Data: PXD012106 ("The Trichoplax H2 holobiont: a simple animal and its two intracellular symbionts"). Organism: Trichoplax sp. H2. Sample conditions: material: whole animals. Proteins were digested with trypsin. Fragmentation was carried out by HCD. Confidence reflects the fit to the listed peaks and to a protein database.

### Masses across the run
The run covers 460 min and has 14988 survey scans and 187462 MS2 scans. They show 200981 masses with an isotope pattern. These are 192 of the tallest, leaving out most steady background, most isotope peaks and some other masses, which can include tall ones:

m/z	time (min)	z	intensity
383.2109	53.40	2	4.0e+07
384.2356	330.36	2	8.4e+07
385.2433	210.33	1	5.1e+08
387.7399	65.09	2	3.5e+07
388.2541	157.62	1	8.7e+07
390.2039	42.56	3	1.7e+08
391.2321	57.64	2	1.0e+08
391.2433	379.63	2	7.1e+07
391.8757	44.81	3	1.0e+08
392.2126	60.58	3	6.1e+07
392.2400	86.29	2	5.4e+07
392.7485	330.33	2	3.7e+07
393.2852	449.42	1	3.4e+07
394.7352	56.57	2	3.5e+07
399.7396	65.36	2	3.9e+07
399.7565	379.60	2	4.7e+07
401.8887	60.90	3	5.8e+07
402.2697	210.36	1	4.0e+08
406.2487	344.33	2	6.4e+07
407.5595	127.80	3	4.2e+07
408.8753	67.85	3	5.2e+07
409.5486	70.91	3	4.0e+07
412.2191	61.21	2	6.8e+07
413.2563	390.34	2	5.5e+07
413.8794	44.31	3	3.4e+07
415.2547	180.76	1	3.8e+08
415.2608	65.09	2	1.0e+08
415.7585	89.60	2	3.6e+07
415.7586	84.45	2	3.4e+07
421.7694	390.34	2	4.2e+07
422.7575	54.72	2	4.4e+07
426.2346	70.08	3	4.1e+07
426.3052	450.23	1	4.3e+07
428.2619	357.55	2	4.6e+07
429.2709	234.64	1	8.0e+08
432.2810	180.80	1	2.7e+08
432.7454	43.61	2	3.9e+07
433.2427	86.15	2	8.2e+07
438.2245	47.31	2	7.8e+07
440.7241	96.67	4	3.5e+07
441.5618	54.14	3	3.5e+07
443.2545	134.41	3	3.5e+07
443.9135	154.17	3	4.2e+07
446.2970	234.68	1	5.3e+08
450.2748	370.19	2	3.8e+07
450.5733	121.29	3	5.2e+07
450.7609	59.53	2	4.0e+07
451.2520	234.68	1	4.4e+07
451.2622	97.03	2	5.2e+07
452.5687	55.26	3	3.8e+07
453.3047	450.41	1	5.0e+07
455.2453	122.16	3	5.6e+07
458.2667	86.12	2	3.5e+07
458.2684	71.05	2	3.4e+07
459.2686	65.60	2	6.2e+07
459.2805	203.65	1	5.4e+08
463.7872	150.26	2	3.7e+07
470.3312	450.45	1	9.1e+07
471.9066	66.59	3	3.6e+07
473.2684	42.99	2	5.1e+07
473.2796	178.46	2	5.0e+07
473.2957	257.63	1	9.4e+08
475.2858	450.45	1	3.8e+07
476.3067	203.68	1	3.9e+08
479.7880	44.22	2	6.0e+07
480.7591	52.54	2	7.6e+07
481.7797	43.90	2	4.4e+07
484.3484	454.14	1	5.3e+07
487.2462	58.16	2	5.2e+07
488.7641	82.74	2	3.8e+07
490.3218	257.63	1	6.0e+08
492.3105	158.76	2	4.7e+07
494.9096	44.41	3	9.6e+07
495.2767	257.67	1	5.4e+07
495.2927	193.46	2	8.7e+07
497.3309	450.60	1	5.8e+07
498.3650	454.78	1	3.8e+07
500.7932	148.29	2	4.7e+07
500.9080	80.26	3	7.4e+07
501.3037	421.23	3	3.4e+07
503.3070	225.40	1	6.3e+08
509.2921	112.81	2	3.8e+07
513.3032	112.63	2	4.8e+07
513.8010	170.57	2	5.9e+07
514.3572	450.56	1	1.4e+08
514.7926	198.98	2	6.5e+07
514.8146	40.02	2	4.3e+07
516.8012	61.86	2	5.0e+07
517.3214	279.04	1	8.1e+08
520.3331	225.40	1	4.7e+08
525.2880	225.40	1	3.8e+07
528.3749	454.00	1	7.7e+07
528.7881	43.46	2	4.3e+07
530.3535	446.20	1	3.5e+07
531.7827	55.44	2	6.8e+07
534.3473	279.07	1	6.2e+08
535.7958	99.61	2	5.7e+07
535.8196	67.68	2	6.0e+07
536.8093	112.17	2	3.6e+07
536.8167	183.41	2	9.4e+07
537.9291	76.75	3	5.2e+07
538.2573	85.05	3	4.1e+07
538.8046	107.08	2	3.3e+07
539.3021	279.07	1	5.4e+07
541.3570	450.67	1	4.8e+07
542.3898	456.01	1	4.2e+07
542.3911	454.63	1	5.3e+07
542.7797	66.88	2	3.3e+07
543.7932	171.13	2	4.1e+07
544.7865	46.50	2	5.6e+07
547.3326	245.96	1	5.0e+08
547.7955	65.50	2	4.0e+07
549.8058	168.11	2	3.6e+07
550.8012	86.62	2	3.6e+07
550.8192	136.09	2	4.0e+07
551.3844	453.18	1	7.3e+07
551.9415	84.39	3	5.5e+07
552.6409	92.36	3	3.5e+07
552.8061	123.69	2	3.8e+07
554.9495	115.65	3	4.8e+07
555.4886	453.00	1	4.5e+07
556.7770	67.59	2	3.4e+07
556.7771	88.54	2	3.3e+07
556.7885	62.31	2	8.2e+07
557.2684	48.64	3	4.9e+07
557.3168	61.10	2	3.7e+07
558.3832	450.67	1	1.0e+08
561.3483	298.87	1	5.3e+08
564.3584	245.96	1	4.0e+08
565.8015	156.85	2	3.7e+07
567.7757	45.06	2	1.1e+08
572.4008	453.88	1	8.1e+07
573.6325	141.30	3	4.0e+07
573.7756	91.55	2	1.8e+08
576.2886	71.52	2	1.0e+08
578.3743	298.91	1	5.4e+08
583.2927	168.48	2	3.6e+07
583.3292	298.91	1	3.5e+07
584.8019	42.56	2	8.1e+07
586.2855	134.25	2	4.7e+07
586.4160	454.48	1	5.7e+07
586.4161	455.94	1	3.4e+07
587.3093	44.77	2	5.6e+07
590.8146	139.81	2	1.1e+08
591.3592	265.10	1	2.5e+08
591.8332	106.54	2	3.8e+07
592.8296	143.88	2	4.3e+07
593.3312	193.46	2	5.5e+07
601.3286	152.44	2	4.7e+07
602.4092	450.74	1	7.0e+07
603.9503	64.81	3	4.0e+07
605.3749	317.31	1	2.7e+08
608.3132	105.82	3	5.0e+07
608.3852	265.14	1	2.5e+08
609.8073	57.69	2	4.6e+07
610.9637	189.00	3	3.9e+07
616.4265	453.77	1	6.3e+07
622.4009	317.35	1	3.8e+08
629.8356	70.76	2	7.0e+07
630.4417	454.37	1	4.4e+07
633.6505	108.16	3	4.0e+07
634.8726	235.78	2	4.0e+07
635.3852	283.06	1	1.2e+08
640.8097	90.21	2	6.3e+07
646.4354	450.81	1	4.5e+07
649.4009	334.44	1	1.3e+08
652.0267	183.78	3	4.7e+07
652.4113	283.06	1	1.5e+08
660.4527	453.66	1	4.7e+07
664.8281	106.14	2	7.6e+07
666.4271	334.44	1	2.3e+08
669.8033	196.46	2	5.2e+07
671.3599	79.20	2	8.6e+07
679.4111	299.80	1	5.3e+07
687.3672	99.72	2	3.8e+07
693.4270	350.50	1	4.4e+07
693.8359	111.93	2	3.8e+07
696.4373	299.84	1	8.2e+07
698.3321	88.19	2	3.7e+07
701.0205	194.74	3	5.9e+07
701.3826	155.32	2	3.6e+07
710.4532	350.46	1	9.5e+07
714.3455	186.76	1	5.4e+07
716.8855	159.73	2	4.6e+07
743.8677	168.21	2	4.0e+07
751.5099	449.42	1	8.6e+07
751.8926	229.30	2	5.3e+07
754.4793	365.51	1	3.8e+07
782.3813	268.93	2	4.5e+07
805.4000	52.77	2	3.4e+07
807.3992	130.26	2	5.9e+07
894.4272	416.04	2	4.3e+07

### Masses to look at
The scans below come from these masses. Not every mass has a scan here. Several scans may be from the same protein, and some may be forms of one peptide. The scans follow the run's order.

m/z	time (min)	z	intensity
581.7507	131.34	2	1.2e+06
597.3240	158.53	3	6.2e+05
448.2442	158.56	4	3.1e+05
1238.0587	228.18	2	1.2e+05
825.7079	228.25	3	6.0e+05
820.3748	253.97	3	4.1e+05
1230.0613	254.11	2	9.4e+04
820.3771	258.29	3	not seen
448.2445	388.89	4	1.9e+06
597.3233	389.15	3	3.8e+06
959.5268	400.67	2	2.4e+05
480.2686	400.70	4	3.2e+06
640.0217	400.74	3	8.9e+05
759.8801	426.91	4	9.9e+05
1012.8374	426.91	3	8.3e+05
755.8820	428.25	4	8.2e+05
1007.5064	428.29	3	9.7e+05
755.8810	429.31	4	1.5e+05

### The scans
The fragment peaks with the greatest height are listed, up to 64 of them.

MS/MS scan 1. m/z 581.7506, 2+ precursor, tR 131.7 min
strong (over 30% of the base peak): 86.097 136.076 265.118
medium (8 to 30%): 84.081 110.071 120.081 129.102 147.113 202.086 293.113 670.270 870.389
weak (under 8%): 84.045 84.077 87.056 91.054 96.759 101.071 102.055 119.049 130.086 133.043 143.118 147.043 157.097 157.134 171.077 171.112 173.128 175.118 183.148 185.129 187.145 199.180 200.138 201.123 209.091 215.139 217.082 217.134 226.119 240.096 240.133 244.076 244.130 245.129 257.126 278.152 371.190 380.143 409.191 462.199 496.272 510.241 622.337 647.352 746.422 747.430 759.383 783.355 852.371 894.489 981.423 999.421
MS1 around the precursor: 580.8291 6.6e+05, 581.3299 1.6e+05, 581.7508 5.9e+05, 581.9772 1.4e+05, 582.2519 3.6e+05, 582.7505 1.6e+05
Fragment ions:
147.113,y(1)
278.152,y(2)
409.191,y(3)
510.241,y(4)
670.270,y(5)
783.355,y(6)
870.389,y(7)
999.421,y(8)
293.113,b(2)
380.143,b(3)
129.102,y(1)-H2O
130.086,y(1)-NH3
852.371,y(7)-H2O
981.423,y(8)-H2O
265.118,a(2)
173.128,int(SL-CO)
201.123,int(SL)
217.082,int(ES)
462.199,int(SLC(cam)T)
84.045,immonium E-H2O
84.081,immonium K-NH3
86.097,immonium L/I
102.055,immonium E
133.043,immonium C(cam)
136.076,immonium Y
Potential peptides:
1. YESLC(cam)TMMK (0.99)
From: Hsp90 (TRIADDRAFT_57068, B3S0J1, Trichoplax adhaerens)

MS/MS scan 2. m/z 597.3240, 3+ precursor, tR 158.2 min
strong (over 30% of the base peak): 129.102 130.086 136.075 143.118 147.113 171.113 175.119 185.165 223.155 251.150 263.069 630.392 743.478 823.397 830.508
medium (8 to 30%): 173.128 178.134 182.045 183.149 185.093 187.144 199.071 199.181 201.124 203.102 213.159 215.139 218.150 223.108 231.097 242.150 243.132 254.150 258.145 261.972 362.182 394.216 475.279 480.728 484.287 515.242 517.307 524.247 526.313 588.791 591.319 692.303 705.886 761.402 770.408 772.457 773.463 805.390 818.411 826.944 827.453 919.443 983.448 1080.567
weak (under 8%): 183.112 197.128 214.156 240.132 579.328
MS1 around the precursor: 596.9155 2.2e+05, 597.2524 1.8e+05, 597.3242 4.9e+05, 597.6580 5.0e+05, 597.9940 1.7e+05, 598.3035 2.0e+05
Fragment ions:
175.119,y(1)
517.307,y(4)
630.392,y(5)
743.478,y(6)
830.508,y(7)
484.287,y(8)++
705.886,y(12)++
770.408,y(13)++
826.944,y(14)++
251.150,b(2)
823.397,b(7)
480.728,b(8)++
524.247,b(9)++
475.279,y(8)-H2O++
761.402,y(13)-H2O++
362.182,b(3)-H2O
805.390,b(7)-H2O
515.242,b(9)-H2O++
223.155,a(2)
591.319,parent-H2O+++
173.128,int(SI-CO)
183.112,int(SI-H2O)
187.144,int(TL-CO)
197.128,int(TL-H2O)
201.124,int(SI)
214.156,int(IQ-CO)
215.139,int(TL)
242.150,int(IQ)
243.132,int(LE)
827.453,y(14)++ iso1
Potential peptides:
1. HLEINTDHSIIQTLR (0.99)
From: Hsp90 (TRIADDRAFT_57068, B3S0J1, Trichoplax adhaerens)

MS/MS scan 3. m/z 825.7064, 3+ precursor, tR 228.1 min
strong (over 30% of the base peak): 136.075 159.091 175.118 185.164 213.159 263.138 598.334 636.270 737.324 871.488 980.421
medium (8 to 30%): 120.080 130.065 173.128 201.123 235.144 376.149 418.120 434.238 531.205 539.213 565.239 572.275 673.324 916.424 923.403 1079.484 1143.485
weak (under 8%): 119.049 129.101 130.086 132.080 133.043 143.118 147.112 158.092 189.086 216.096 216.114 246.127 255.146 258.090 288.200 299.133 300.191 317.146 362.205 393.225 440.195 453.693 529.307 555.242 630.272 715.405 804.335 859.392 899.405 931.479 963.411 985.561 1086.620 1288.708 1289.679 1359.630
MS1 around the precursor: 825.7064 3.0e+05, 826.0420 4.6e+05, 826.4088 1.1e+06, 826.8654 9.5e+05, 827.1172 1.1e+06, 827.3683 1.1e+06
Fragment ions:
175.118,y(1)
565.239,y(4)
636.270,y(5)
737.324,y(6)
923.403,y(7)
980.421,y(8)
1143.485,y(9)
213.159,b(2)
300.191,b(3)
804.335,b(7)
158.092,y(1)-NH3
572.275,y(5)-CH4SO
673.324,y(6)-CH4SO
453.693,y(7)-NH3++
916.424,y(8)-CH4SO
1079.484,y(9)-CH4SO
899.405,b(8)-H2O
185.164,a(2)
173.128,int(VT-CO)
189.086,int(TS)
201.123,int(VT)
216.096,int(SQ)
258.090,int(PC(cam))
299.133,int(TSQ-H2O)
317.146,int(TSQ)
418.120,int(PC(cam)C(cam))
531.205,int(PC(cam)C(cam)I)
630.272,int(PC(cam)C(cam)IV)
133.043,immonium C(cam)
136.075,immonium Y
159.091,immonium W
Potential peptides:
1. LVSSPC(cam)C(cam)IVTSQYGWTANM(ox)ER (0.99)
From: Hsp90 (TRIADDRAFT_57068, B3S0J1, Trichoplax adhaerens)

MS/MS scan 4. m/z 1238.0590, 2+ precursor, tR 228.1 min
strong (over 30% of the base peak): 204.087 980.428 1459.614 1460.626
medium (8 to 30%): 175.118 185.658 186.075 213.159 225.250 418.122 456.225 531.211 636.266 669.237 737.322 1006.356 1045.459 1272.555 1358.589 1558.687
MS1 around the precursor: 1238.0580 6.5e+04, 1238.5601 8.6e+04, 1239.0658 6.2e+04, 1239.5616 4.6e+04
The same neutral mass as scan 3, at another charge and at about the same time. Recurring here: that scan's b(2), y(1), y(5), y(6) and y(8).
Fragment ions:
175.118,y(1)
636.266,y(5)
737.322,y(6)
980.428,y(8)
1358.589,y(11)
1459.614,y(12)
1558.687,y(13)
213.159,b(2)
418.122,int(PC(cam)C(cam))
1460.626,y(12) iso1
Potential peptides:
1. LVSSPC(cam)C(cam)IVTSQYGWTANM(ox)ER (0.90)
From: Hsp90 (TRIADDRAFT_57068, B3S0J1, Trichoplax adhaerens)

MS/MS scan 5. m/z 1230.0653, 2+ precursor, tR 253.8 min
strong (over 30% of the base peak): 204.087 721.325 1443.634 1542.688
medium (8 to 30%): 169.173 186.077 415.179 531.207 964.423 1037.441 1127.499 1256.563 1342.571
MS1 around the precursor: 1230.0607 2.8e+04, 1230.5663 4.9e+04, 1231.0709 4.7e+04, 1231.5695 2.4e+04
Compared with scan 4, this peptide measures about 15.99 Da lighter. Moved by the same mass: scan 4's y(6) to 721.325, y(8) to 964.423, y(12) to 1443.634, y(13) to 1542.688.
Fragment ions:
721.325,y(6)
964.423,y(8)
1342.571,y(11)
1443.634,y(12)
1542.688,y(13)
Potential peptides:
1. LVSSPC(cam)C(cam)IVTSQYGWTANMER (0.90)
From: Hsp90 (TRIADDRAFT_57068, B3S0J1, Trichoplax adhaerens)

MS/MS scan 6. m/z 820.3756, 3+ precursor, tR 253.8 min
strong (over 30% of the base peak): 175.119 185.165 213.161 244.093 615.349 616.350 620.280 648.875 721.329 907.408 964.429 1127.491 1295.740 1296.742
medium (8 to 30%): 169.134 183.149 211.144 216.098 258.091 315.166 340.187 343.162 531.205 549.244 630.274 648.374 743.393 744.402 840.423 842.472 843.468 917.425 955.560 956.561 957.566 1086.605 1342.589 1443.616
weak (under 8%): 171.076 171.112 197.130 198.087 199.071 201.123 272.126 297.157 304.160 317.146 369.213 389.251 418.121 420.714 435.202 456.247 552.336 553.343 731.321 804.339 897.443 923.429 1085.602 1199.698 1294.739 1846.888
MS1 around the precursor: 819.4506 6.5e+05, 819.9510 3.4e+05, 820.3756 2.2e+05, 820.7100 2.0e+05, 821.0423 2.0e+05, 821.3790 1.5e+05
Same neutral mass as scan 5, at another charge and at about the same time. Shared peaks include that scan's y(6), y(8), y(11) and y(12).
Fragment ions:
175.119,y(1)
304.160,y(2)
435.202,y(3)
549.244,y(4)
620.280,y(5)
721.329,y(6)
907.408,y(7)
964.429,y(8)
1127.491,y(9)
1342.589,y(11)
1443.616,y(12)
213.161,b(2)
804.339,b(7)
917.425,b(8)
369.213,b(4)-H2O
185.165,a(2)
272.126,int(SSP)
317.146,int(TSQ)
418.121,int(PC(cam)C(cam))
531.205,int(PC(cam)C(cam)I)
630.274,int(PC(cam)C(cam)IV)
731.321,int(PC(cam)C(cam)IVT)
Potential peptides:
1. LVSSPC(cam)C(cam)IVTSQYGWTANMER (0.99)
From: Hsp90 (TRIADDRAFT_57068, B3S0J1, Trichoplax adhaerens)

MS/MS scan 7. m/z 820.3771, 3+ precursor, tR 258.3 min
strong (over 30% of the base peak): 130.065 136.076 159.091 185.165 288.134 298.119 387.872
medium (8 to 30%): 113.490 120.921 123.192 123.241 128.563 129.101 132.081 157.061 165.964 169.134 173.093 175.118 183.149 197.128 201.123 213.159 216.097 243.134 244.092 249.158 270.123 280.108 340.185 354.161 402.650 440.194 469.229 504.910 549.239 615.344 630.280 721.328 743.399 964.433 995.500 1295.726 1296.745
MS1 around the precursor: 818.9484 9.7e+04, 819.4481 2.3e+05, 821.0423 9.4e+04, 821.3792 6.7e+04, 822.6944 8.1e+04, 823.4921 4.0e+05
Same precursor as scan 6, but 4 min later. Recurring here: scan 6's b(2), y(1), y(4), y(6) and y(8).
Fragment ions:
175.118,y(1)
549.239,y(4)
721.328,y(6)
964.433,y(8)
213.159,b(2)
185.165,a(2)
136.076,immonium Y
159.091,immonium W
Potential peptides:
1. LVSSPC(cam)C(cam)IVTSQYGWTANMER (0.90)
From: Hsp90 (TRIADDRAFT_57068, B3S0J1, Trichoplax adhaerens)

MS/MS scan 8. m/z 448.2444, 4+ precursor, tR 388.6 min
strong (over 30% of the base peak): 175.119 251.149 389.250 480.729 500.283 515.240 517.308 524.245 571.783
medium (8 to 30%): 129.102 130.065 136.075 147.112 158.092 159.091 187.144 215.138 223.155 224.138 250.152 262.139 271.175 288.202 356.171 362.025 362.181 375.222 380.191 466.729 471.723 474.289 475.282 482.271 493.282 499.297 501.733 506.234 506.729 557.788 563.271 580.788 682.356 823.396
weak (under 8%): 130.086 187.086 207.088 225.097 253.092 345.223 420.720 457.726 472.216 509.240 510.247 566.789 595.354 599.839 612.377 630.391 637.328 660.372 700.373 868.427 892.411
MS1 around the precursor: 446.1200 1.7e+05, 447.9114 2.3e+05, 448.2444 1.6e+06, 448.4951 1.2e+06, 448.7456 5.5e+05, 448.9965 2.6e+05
The same neutral mass as scan 2, at another charge, but 230 min later. The peaks in common include scan 2's b(2), b(7), b(8)++, b(9)++, y(1), y(4) and y(5).
Fragment ions:
175.119,y(1)
288.202,y(2)
389.250,y(3)
517.308,y(4)
630.391,y(5)
251.149,b(2)
380.191,b(3)
823.396,b(7)
480.729,b(8)++
524.245,b(9)++
580.788,b(10)++
637.328,b(11)++
158.092,y(1)-NH3
271.175,y(2)-NH3
499.297,y(4)-H2O
500.283,y(4)-NH3
250.152,y(4)-H2O++
612.377,y(5)-H2O
475.282,y(8)-H2O++
362.181,b(3)-H2O
471.723,b(8)-H2O++
472.216,b(8)-NH3++
515.240,b(9)-H2O++
571.783,b(10)-H2O++
223.155,a(2)
187.144,int(TL-CO)
207.088,int(HS-H2O)
215.138,int(TL)
225.097,int(HS)
253.092,int(DH)
Potential peptides:
1. HLEINTDHSIIQTLR (0.99)
From: Hsp90 (TRIADDRAFT_57068, B3S0J1, Trichoplax adhaerens)

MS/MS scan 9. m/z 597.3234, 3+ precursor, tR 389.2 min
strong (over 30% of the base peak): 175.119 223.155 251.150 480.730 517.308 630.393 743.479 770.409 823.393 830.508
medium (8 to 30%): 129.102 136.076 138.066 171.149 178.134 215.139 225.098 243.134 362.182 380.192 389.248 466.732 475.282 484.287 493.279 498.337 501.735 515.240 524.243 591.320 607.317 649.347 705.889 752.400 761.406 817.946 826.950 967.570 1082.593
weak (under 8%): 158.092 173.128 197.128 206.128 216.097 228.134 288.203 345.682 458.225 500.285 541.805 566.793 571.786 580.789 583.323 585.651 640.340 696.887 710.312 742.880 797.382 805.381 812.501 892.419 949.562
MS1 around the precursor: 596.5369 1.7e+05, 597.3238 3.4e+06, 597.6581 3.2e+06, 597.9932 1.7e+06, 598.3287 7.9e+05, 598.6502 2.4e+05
Same neutral mass as scan 8, at another charge. The peaks in common include scan 8's b(8)++, b(9)++, b(10)++, y(1), y(2), y(3), y(4) and y(5).
Fragment ions:
175.119,y(1)
288.203,y(2)
389.248,y(3)
517.308,y(4)
630.393,y(5)
743.479,y(6)
830.508,y(7)
967.570,y(8)
484.287,y(8)++
1082.593,y(9)
541.805,y(9)++
649.347,y(11)++
705.889,y(12)++
770.409,y(13)++
826.950,y(14)++
251.150,b(2)
380.192,b(3)
493.279,b(4)
607.317,b(5)
823.393,b(7)
480.730,b(8)++
524.243,b(9)++
580.789,b(10)++
158.092,y(1)-NH3
500.285,y(4)-NH3
812.501,y(7)-H2O
949.562,y(8)-H2O
475.282,y(8)-H2O++
583.323,y(10)-H2O++
640.340,y(11)-H2O++
696.887,y(12)-H2O++
761.406,y(13)-H2O++
817.946,y(14)-H2O++
362.182,b(3)-H2O
345.682,b(6)-H2O++
805.381,b(7)-H2O
515.240,b(9)-H2O++
571.786,b(10)-H2O++
742.880,b(13)-H2O++
223.155,a(2)
591.320,parent-H2O+++
197.128,int(TL-H2O)
215.139,int(TL)
216.097,int(NT)
225.098,int(HS)
228.134,int(IN)
243.134,int(LE)
458.225,int(EINT)
Potential peptides:
1. HLEINTDHSIIQTLR (0.99)
From: Hsp90 (TRIADDRAFT_57068, B3S0J1, Trichoplax adhaerens)

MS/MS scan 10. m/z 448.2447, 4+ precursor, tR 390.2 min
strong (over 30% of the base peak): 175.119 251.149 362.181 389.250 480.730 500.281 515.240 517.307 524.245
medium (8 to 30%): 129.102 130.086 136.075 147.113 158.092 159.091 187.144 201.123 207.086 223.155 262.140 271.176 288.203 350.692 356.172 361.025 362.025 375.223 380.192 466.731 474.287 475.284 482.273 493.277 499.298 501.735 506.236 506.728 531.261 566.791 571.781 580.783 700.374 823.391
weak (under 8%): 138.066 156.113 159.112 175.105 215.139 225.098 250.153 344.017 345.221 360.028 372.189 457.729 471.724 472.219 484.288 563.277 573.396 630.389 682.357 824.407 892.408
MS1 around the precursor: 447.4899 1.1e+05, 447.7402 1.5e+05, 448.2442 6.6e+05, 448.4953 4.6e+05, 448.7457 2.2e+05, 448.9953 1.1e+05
Same neutral mass as scan 2, in a different charge state, but 232 min later. The peaks in common include scan 2's b(2), b(7), b(8)++, b(9)++, y(1), y(4), y(5) and y(8)++.
Fragment ions:
175.119,y(1)
288.203,y(2)
389.250,y(3)
517.307,y(4)
630.389,y(5)
484.288,y(8)++
251.149,b(2)
380.192,b(3)
493.277,b(4)
823.391,b(7)
480.730,b(8)++
524.245,b(9)++
580.783,b(10)++
158.092,y(1)-NH3
271.176,y(2)-NH3
499.298,y(4)-H2O
500.281,y(4)-NH3
250.153,y(4)-H2O++
475.284,y(8)-H2O++
362.181,b(3)-H2O
471.724,b(8)-H2O++
472.219,b(8)-NH3++
515.240,b(9)-H2O++
571.781,b(10)-H2O++
223.155,a(2)
187.144,int(TL-CO)
201.123,int(SI)
207.086,int(HS-H2O)
215.139,int(TL)
225.098,int(HS)
Potential peptides:
1. HLEINTDHSIIQTLR (0.99)
From: Hsp90 (TRIADDRAFT_57068, B3S0J1, Trichoplax adhaerens)

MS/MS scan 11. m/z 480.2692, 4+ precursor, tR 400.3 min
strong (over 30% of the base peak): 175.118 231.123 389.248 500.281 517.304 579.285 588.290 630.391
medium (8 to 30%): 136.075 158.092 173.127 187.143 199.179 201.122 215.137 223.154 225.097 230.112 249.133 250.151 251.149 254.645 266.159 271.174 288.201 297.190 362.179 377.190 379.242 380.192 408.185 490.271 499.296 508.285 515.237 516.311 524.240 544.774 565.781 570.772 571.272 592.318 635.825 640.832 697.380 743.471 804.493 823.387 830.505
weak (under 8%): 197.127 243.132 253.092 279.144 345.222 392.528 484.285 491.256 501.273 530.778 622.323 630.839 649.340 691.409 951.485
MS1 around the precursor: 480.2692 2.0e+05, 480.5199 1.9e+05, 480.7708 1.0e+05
Compared with scan 2, this peptide measures about 128.10 Da heavier. Shared peaks include scan 2's y(1), y(4), y(5), y(6), y(7) and y(8)++. Moved by the same mass, divided by the ion's charge: that scan's b(2) to 379.242 (b(3) here), b(7) to 951.485 (b(8) here), b(8)++ to 544.774 (b(9)++ here), b(9)++ to 588.290 (b(10)++ here).
Fragment ions:
175.118,y(1)
288.201,y(2)
389.248,y(3)
517.304,y(4)
630.391,y(5)
743.471,y(6)
830.505,y(7)
484.285,y(8)++
592.318,y(10)++
649.340,y(11)++
266.159,b(2)
379.242,b(3)
508.285,b(4)
254.645,b(4)++
951.485,b(8)
544.774,b(9)++
588.290,b(10)++
392.528,b(10)+++
158.092,y(1)-NH3
271.174,y(2)-NH3
499.296,y(4)-H2O
500.281,y(4)-NH3
250.151,y(4)-H2O++
640.832,y(11)-NH3++
249.133,b(2)-NH3
490.271,b(4)-H2O
491.256,b(4)-NH3
579.285,b(10)-H2O++
635.825,b(11)-H2O++
173.127,int(SI-CO)
187.143,int(TL-CO)
197.127,int(TL-H2O)
201.122,int(SI)
215.137,int(TL)
223.154,int(HL-CO)
225.097,int(HS)
230.112,int(QT)
243.132,int(LE)
251.149,int(HL)
253.092,int(DH)
362.179,int(HLE-H2O)
380.192,int(HLE)
Potential peptides:
1. KHLEINTDHSIIQTLR (0.99)
From: Hsp90 (TRIADDRAFT_57068, B3S0J1, Trichoplax adhaerens)

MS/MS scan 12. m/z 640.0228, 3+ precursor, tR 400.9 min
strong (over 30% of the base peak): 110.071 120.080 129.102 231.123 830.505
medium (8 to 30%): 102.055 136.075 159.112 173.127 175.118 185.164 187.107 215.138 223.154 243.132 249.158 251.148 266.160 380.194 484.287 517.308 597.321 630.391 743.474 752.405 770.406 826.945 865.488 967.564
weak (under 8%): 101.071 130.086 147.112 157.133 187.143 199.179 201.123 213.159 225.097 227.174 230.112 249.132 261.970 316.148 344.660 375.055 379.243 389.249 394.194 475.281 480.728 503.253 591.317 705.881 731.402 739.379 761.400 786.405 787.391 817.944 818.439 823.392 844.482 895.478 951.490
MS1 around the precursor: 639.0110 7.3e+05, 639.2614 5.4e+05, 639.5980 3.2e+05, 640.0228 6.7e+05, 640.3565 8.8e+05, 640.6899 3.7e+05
The same neutral mass as scan 11, at another charge. Shared peaks include that scan's b(8), y(1), y(3), y(4), y(5), y(6), y(7) and y(8)++.
Fragment ions:
175.118,y(1)
389.249,y(3)
517.308,y(4)
630.391,y(5)
743.474,y(6)
830.505,y(7)
967.564,y(8)
484.287,y(8)++
705.881,y(12)++
770.406,y(13)++
826.945,y(14)++
895.478,y(15)++
597.321,y(15)+++
266.160,b(2)
379.243,b(3)
951.490,b(8)
475.281,y(8)-H2O++
761.400,y(13)-H2O++
817.944,y(14)-H2O++
249.132,b(2)-NH3
101.071,immonium Q
102.055,immonium E
110.071,immonium H
818.439,y(14)-H2O++ iso1
Potential peptides:
1. KHLEINTDHSIIQTLR (0.99)
From: Hsp90 (TRIADDRAFT_57068, B3S0J1, Trichoplax adhaerens)

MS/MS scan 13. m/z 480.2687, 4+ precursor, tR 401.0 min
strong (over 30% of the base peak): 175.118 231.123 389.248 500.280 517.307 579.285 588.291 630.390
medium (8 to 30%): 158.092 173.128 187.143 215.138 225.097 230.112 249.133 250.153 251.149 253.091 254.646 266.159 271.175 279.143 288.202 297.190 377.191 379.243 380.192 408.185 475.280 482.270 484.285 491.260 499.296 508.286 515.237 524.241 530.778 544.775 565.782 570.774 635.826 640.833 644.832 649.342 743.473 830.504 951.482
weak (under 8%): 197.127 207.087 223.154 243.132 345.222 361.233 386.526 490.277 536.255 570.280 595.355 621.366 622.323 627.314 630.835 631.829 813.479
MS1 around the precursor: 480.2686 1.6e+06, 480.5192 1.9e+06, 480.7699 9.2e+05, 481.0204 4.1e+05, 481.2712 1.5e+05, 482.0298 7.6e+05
The same neutral mass as scan 12, in a different charge state and at about the same time. Shared peaks include that scan's b(8), y(1), y(3), y(4), y(5), y(6), y(7) and y(8)++.
Fragment ions:
175.118,y(1)
288.202,y(2)
389.248,y(3)
517.307,y(4)
630.390,y(5)
743.473,y(6)
830.504,y(7)
484.285,y(8)++
649.342,y(11)++
266.159,b(2)
379.243,b(3)
508.286,b(4)
254.646,b(4)++
621.366,b(5)
951.482,b(8)
544.775,b(9)++
588.291,b(10)++
644.832,b(11)++
158.092,y(1)-NH3
271.175,y(2)-NH3
499.296,y(4)-H2O
500.280,y(4)-NH3
250.153,y(4)-H2O++
813.479,y(7)-NH3
475.280,y(8)-H2O++
640.833,y(11)-NH3++
249.133,b(2)-NH3
361.233,b(3)-H2O
490.277,b(4)-H2O
491.260,b(4)-NH3
579.285,b(10)-H2O++
635.826,b(11)-H2O++
187.143,int(TL-CO)
197.127,int(TL-H2O)
207.087,int(HS-H2O)
215.138,int(TL)
223.154,int(HL-CO)
225.097,int(HS)
230.112,int(QT)
243.132,int(LE)
251.149,int(HL)
253.091,int(DH)
380.192,int(HLE)
Potential peptides:
1. KHLEINTDHSIIQTLR (0.99)
From: Hsp90 (TRIADDRAFT_57068, B3S0J1, Trichoplax adhaerens)

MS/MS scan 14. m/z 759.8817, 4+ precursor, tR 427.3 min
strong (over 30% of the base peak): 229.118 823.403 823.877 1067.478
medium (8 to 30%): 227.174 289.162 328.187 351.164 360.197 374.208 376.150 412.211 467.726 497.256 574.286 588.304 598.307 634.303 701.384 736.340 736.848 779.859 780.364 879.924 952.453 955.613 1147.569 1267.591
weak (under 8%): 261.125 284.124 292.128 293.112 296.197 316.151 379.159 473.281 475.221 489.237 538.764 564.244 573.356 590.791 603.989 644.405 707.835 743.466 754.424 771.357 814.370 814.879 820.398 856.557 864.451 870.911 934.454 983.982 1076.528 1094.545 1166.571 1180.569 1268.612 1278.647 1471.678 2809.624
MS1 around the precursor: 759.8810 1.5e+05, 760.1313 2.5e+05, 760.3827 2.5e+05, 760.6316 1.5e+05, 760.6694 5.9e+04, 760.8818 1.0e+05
Fragment ions:
289.162,y(2)
360.197,y(3)
497.256,y(4)
598.307,y(5)
823.403,y(7)
412.211,y(7)++
952.453,y(8)
1067.478,y(9)
1180.569,y(10)
590.791,y(10)++
1267.591,y(11)
634.303,y(11)++
707.835,y(12)++
1471.678,y(13)
736.340,y(13)++
779.859,y(14)++
879.924,y(16)++
229.118,b(2)
328.187,b(3)
475.221,b(4)
588.304,b(5)
701.384,b(6)
864.451,b(7)
1094.545,b(9)
1278.647,b(11)
934.454,y(8)-H2O
467.726,y(8)-H2O++
771.357,y(14)-NH3++
814.370,y(15)-H2O++
814.879,y(15)-NH3++
870.911,y(16)-H2O++
1076.528,b(9)-H2O
1147.569,b(10)-H2O
227.174,int(LL)
261.125,int(M(ox)L)
292.128,int(SGF)
293.112,int(YE)
316.151,int(SLD)
374.208,int(M(ox)LL)
379.159,int(SSGF)
473.281,int(LVM(ox)L)
736.848,y(13)++ iso1
780.364,y(14)++ iso1
Potential peptides:
1. DLVM(ox)LLYETALLSSGFSLDEPQTHANR (0.99)
From: Hsp90 (TRIADDRAFT_57068, B3S0J1, Trichoplax adhaerens)

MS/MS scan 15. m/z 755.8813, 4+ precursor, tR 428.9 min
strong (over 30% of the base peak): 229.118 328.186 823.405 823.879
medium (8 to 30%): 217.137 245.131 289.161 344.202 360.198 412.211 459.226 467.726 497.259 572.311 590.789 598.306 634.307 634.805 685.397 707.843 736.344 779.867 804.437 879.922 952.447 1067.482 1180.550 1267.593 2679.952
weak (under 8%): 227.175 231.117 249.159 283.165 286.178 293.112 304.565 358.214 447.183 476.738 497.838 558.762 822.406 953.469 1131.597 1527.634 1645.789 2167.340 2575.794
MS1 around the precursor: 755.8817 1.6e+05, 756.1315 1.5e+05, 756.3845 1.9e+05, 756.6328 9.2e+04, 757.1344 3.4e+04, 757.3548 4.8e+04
Against scan 14, this peptide measures about 16.00 Da lighter. Shared peaks include that scan's y(9), y(10)++, y(11), y(11)++, y(12)++, y(13)++, y(14)++ and y(16)++. Moved by the same mass: that scan's b(4) to 459.226, b(5) to 572.311, b(6) to 685.397.
Fragment ions:
289.161,y(2)
360.198,y(3)
497.259,y(4)
598.306,y(5)
823.405,y(7)
412.211,y(7)++
952.447,y(8)
476.738,y(8)++
1067.482,y(9)
590.789,y(10)++
1267.593,y(11)
634.307,y(11)++
707.843,y(12)++
736.344,y(13)++
779.867,y(14)++
879.922,y(16)++
229.118,b(2)
328.186,b(3)
459.226,b(4)
572.311,b(5)
685.397,b(6)
467.726,y(8)-H2O++
217.137,int(ML-CO)
227.175,int(LL)
231.117,int(VM)
245.131,int(ML)
286.178,int(TAL)
293.112,int(YE)
344.202,int(LVM)
358.214,int(MLL)
Potential peptides:
1. DLVMLLYETALLSSGFSLDEPQTHANR (0.99)
From: Hsp90 (TRIADDRAFT_57068, B3S0J1, Trichoplax adhaerens)

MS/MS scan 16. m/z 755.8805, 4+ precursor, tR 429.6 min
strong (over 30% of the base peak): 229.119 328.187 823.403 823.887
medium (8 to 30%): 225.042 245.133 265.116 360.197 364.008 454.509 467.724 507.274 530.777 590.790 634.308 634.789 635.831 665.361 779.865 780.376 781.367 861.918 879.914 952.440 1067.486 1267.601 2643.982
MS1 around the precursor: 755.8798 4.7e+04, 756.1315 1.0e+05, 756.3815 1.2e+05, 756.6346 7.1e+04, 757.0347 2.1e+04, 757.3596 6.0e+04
The same precursor as scan 15. The peaks in common include scan 15's y(3), y(7), y(9), y(10)++, y(11), y(11)++, y(14)++ and y(16)++.
Fragment ions:
360.197,y(3)
823.403,y(7)
1067.486,y(9)
590.790,y(10)++
1267.601,y(11)
634.308,y(11)++
779.865,y(14)++
879.914,y(16)++
229.119,b(2)
328.187,b(3)
467.724,y(8)-H2O++
245.133,int(ML)
Potential peptides:
1. DLVMLLYETALLSSGFSLDEPQTHANR (0.90)
From: Hsp90 (TRIADDRAFT_57068, B3S0J1, Trichoplax adhaerens)

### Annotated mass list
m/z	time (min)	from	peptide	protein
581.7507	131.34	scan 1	YESLC(cam)TMMK	Hsp90 (B3S0J1)
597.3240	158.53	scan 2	HLEINTDHSIIQTLR	Hsp90 (B3S0J1)
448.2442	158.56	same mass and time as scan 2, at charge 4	HLEINTDHSIIQTLR	Hsp90 (B3S0J1)
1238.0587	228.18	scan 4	LVSSPC(cam)C(cam)IVTSQYGWTANM(ox)ER	Hsp90 (B3S0J1)
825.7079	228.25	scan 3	LVSSPC(cam)C(cam)IVTSQYGWTANM(ox)ER	Hsp90 (B3S0J1)
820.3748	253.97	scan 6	LVSSPC(cam)C(cam)IVTSQYGWTANMER	Hsp90 (B3S0J1)
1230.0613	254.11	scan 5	LVSSPC(cam)C(cam)IVTSQYGWTANMER	Hsp90 (B3S0J1)
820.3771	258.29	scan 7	LVSSPC(cam)C(cam)IVTSQYGWTANMER	Hsp90 (B3S0J1)
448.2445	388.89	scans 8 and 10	HLEINTDHSIIQTLR	Hsp90 (B3S0J1)
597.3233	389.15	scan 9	HLEINTDHSIIQTLR	Hsp90 (B3S0J1)
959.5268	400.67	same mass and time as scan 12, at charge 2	KHLEINTDHSIIQTLR	Hsp90 (B3S0J1)
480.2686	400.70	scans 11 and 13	KHLEINTDHSIIQTLR	Hsp90 (B3S0J1)
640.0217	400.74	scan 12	KHLEINTDHSIIQTLR	Hsp90 (B3S0J1)
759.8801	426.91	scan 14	DLVM(ox)LLYETALLSSGFSLDEPQTHANR	Hsp90 (B3S0J1)
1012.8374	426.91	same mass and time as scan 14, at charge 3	DLVM(ox)LLYETALLSSGFSLDEPQTHANR	Hsp90 (B3S0J1)
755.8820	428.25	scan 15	DLVMLLYETALLSSGFSLDEPQTHANR	Hsp90 (B3S0J1)
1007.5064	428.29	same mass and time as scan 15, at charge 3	DLVMLLYETALLSSGFSLDEPQTHANR	Hsp90 (B3S0J1)
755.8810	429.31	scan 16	DLVMLLYETALLSSGFSLDEPQTHANR	Hsp90 (B3S0J1)

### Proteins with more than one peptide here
- Scans 1, 2, 3, 4, 5, 6, 7, 8, 9, 10, 11, 12, 13, 14, 15 and 16: 5 peptides of Hsp90 (TRIADDRAFT_57068, B3S0J1, Trichoplax adhaerens). These scans cover residues 560-568, 584-604, 624-639 and 653-679 of its 722 residues.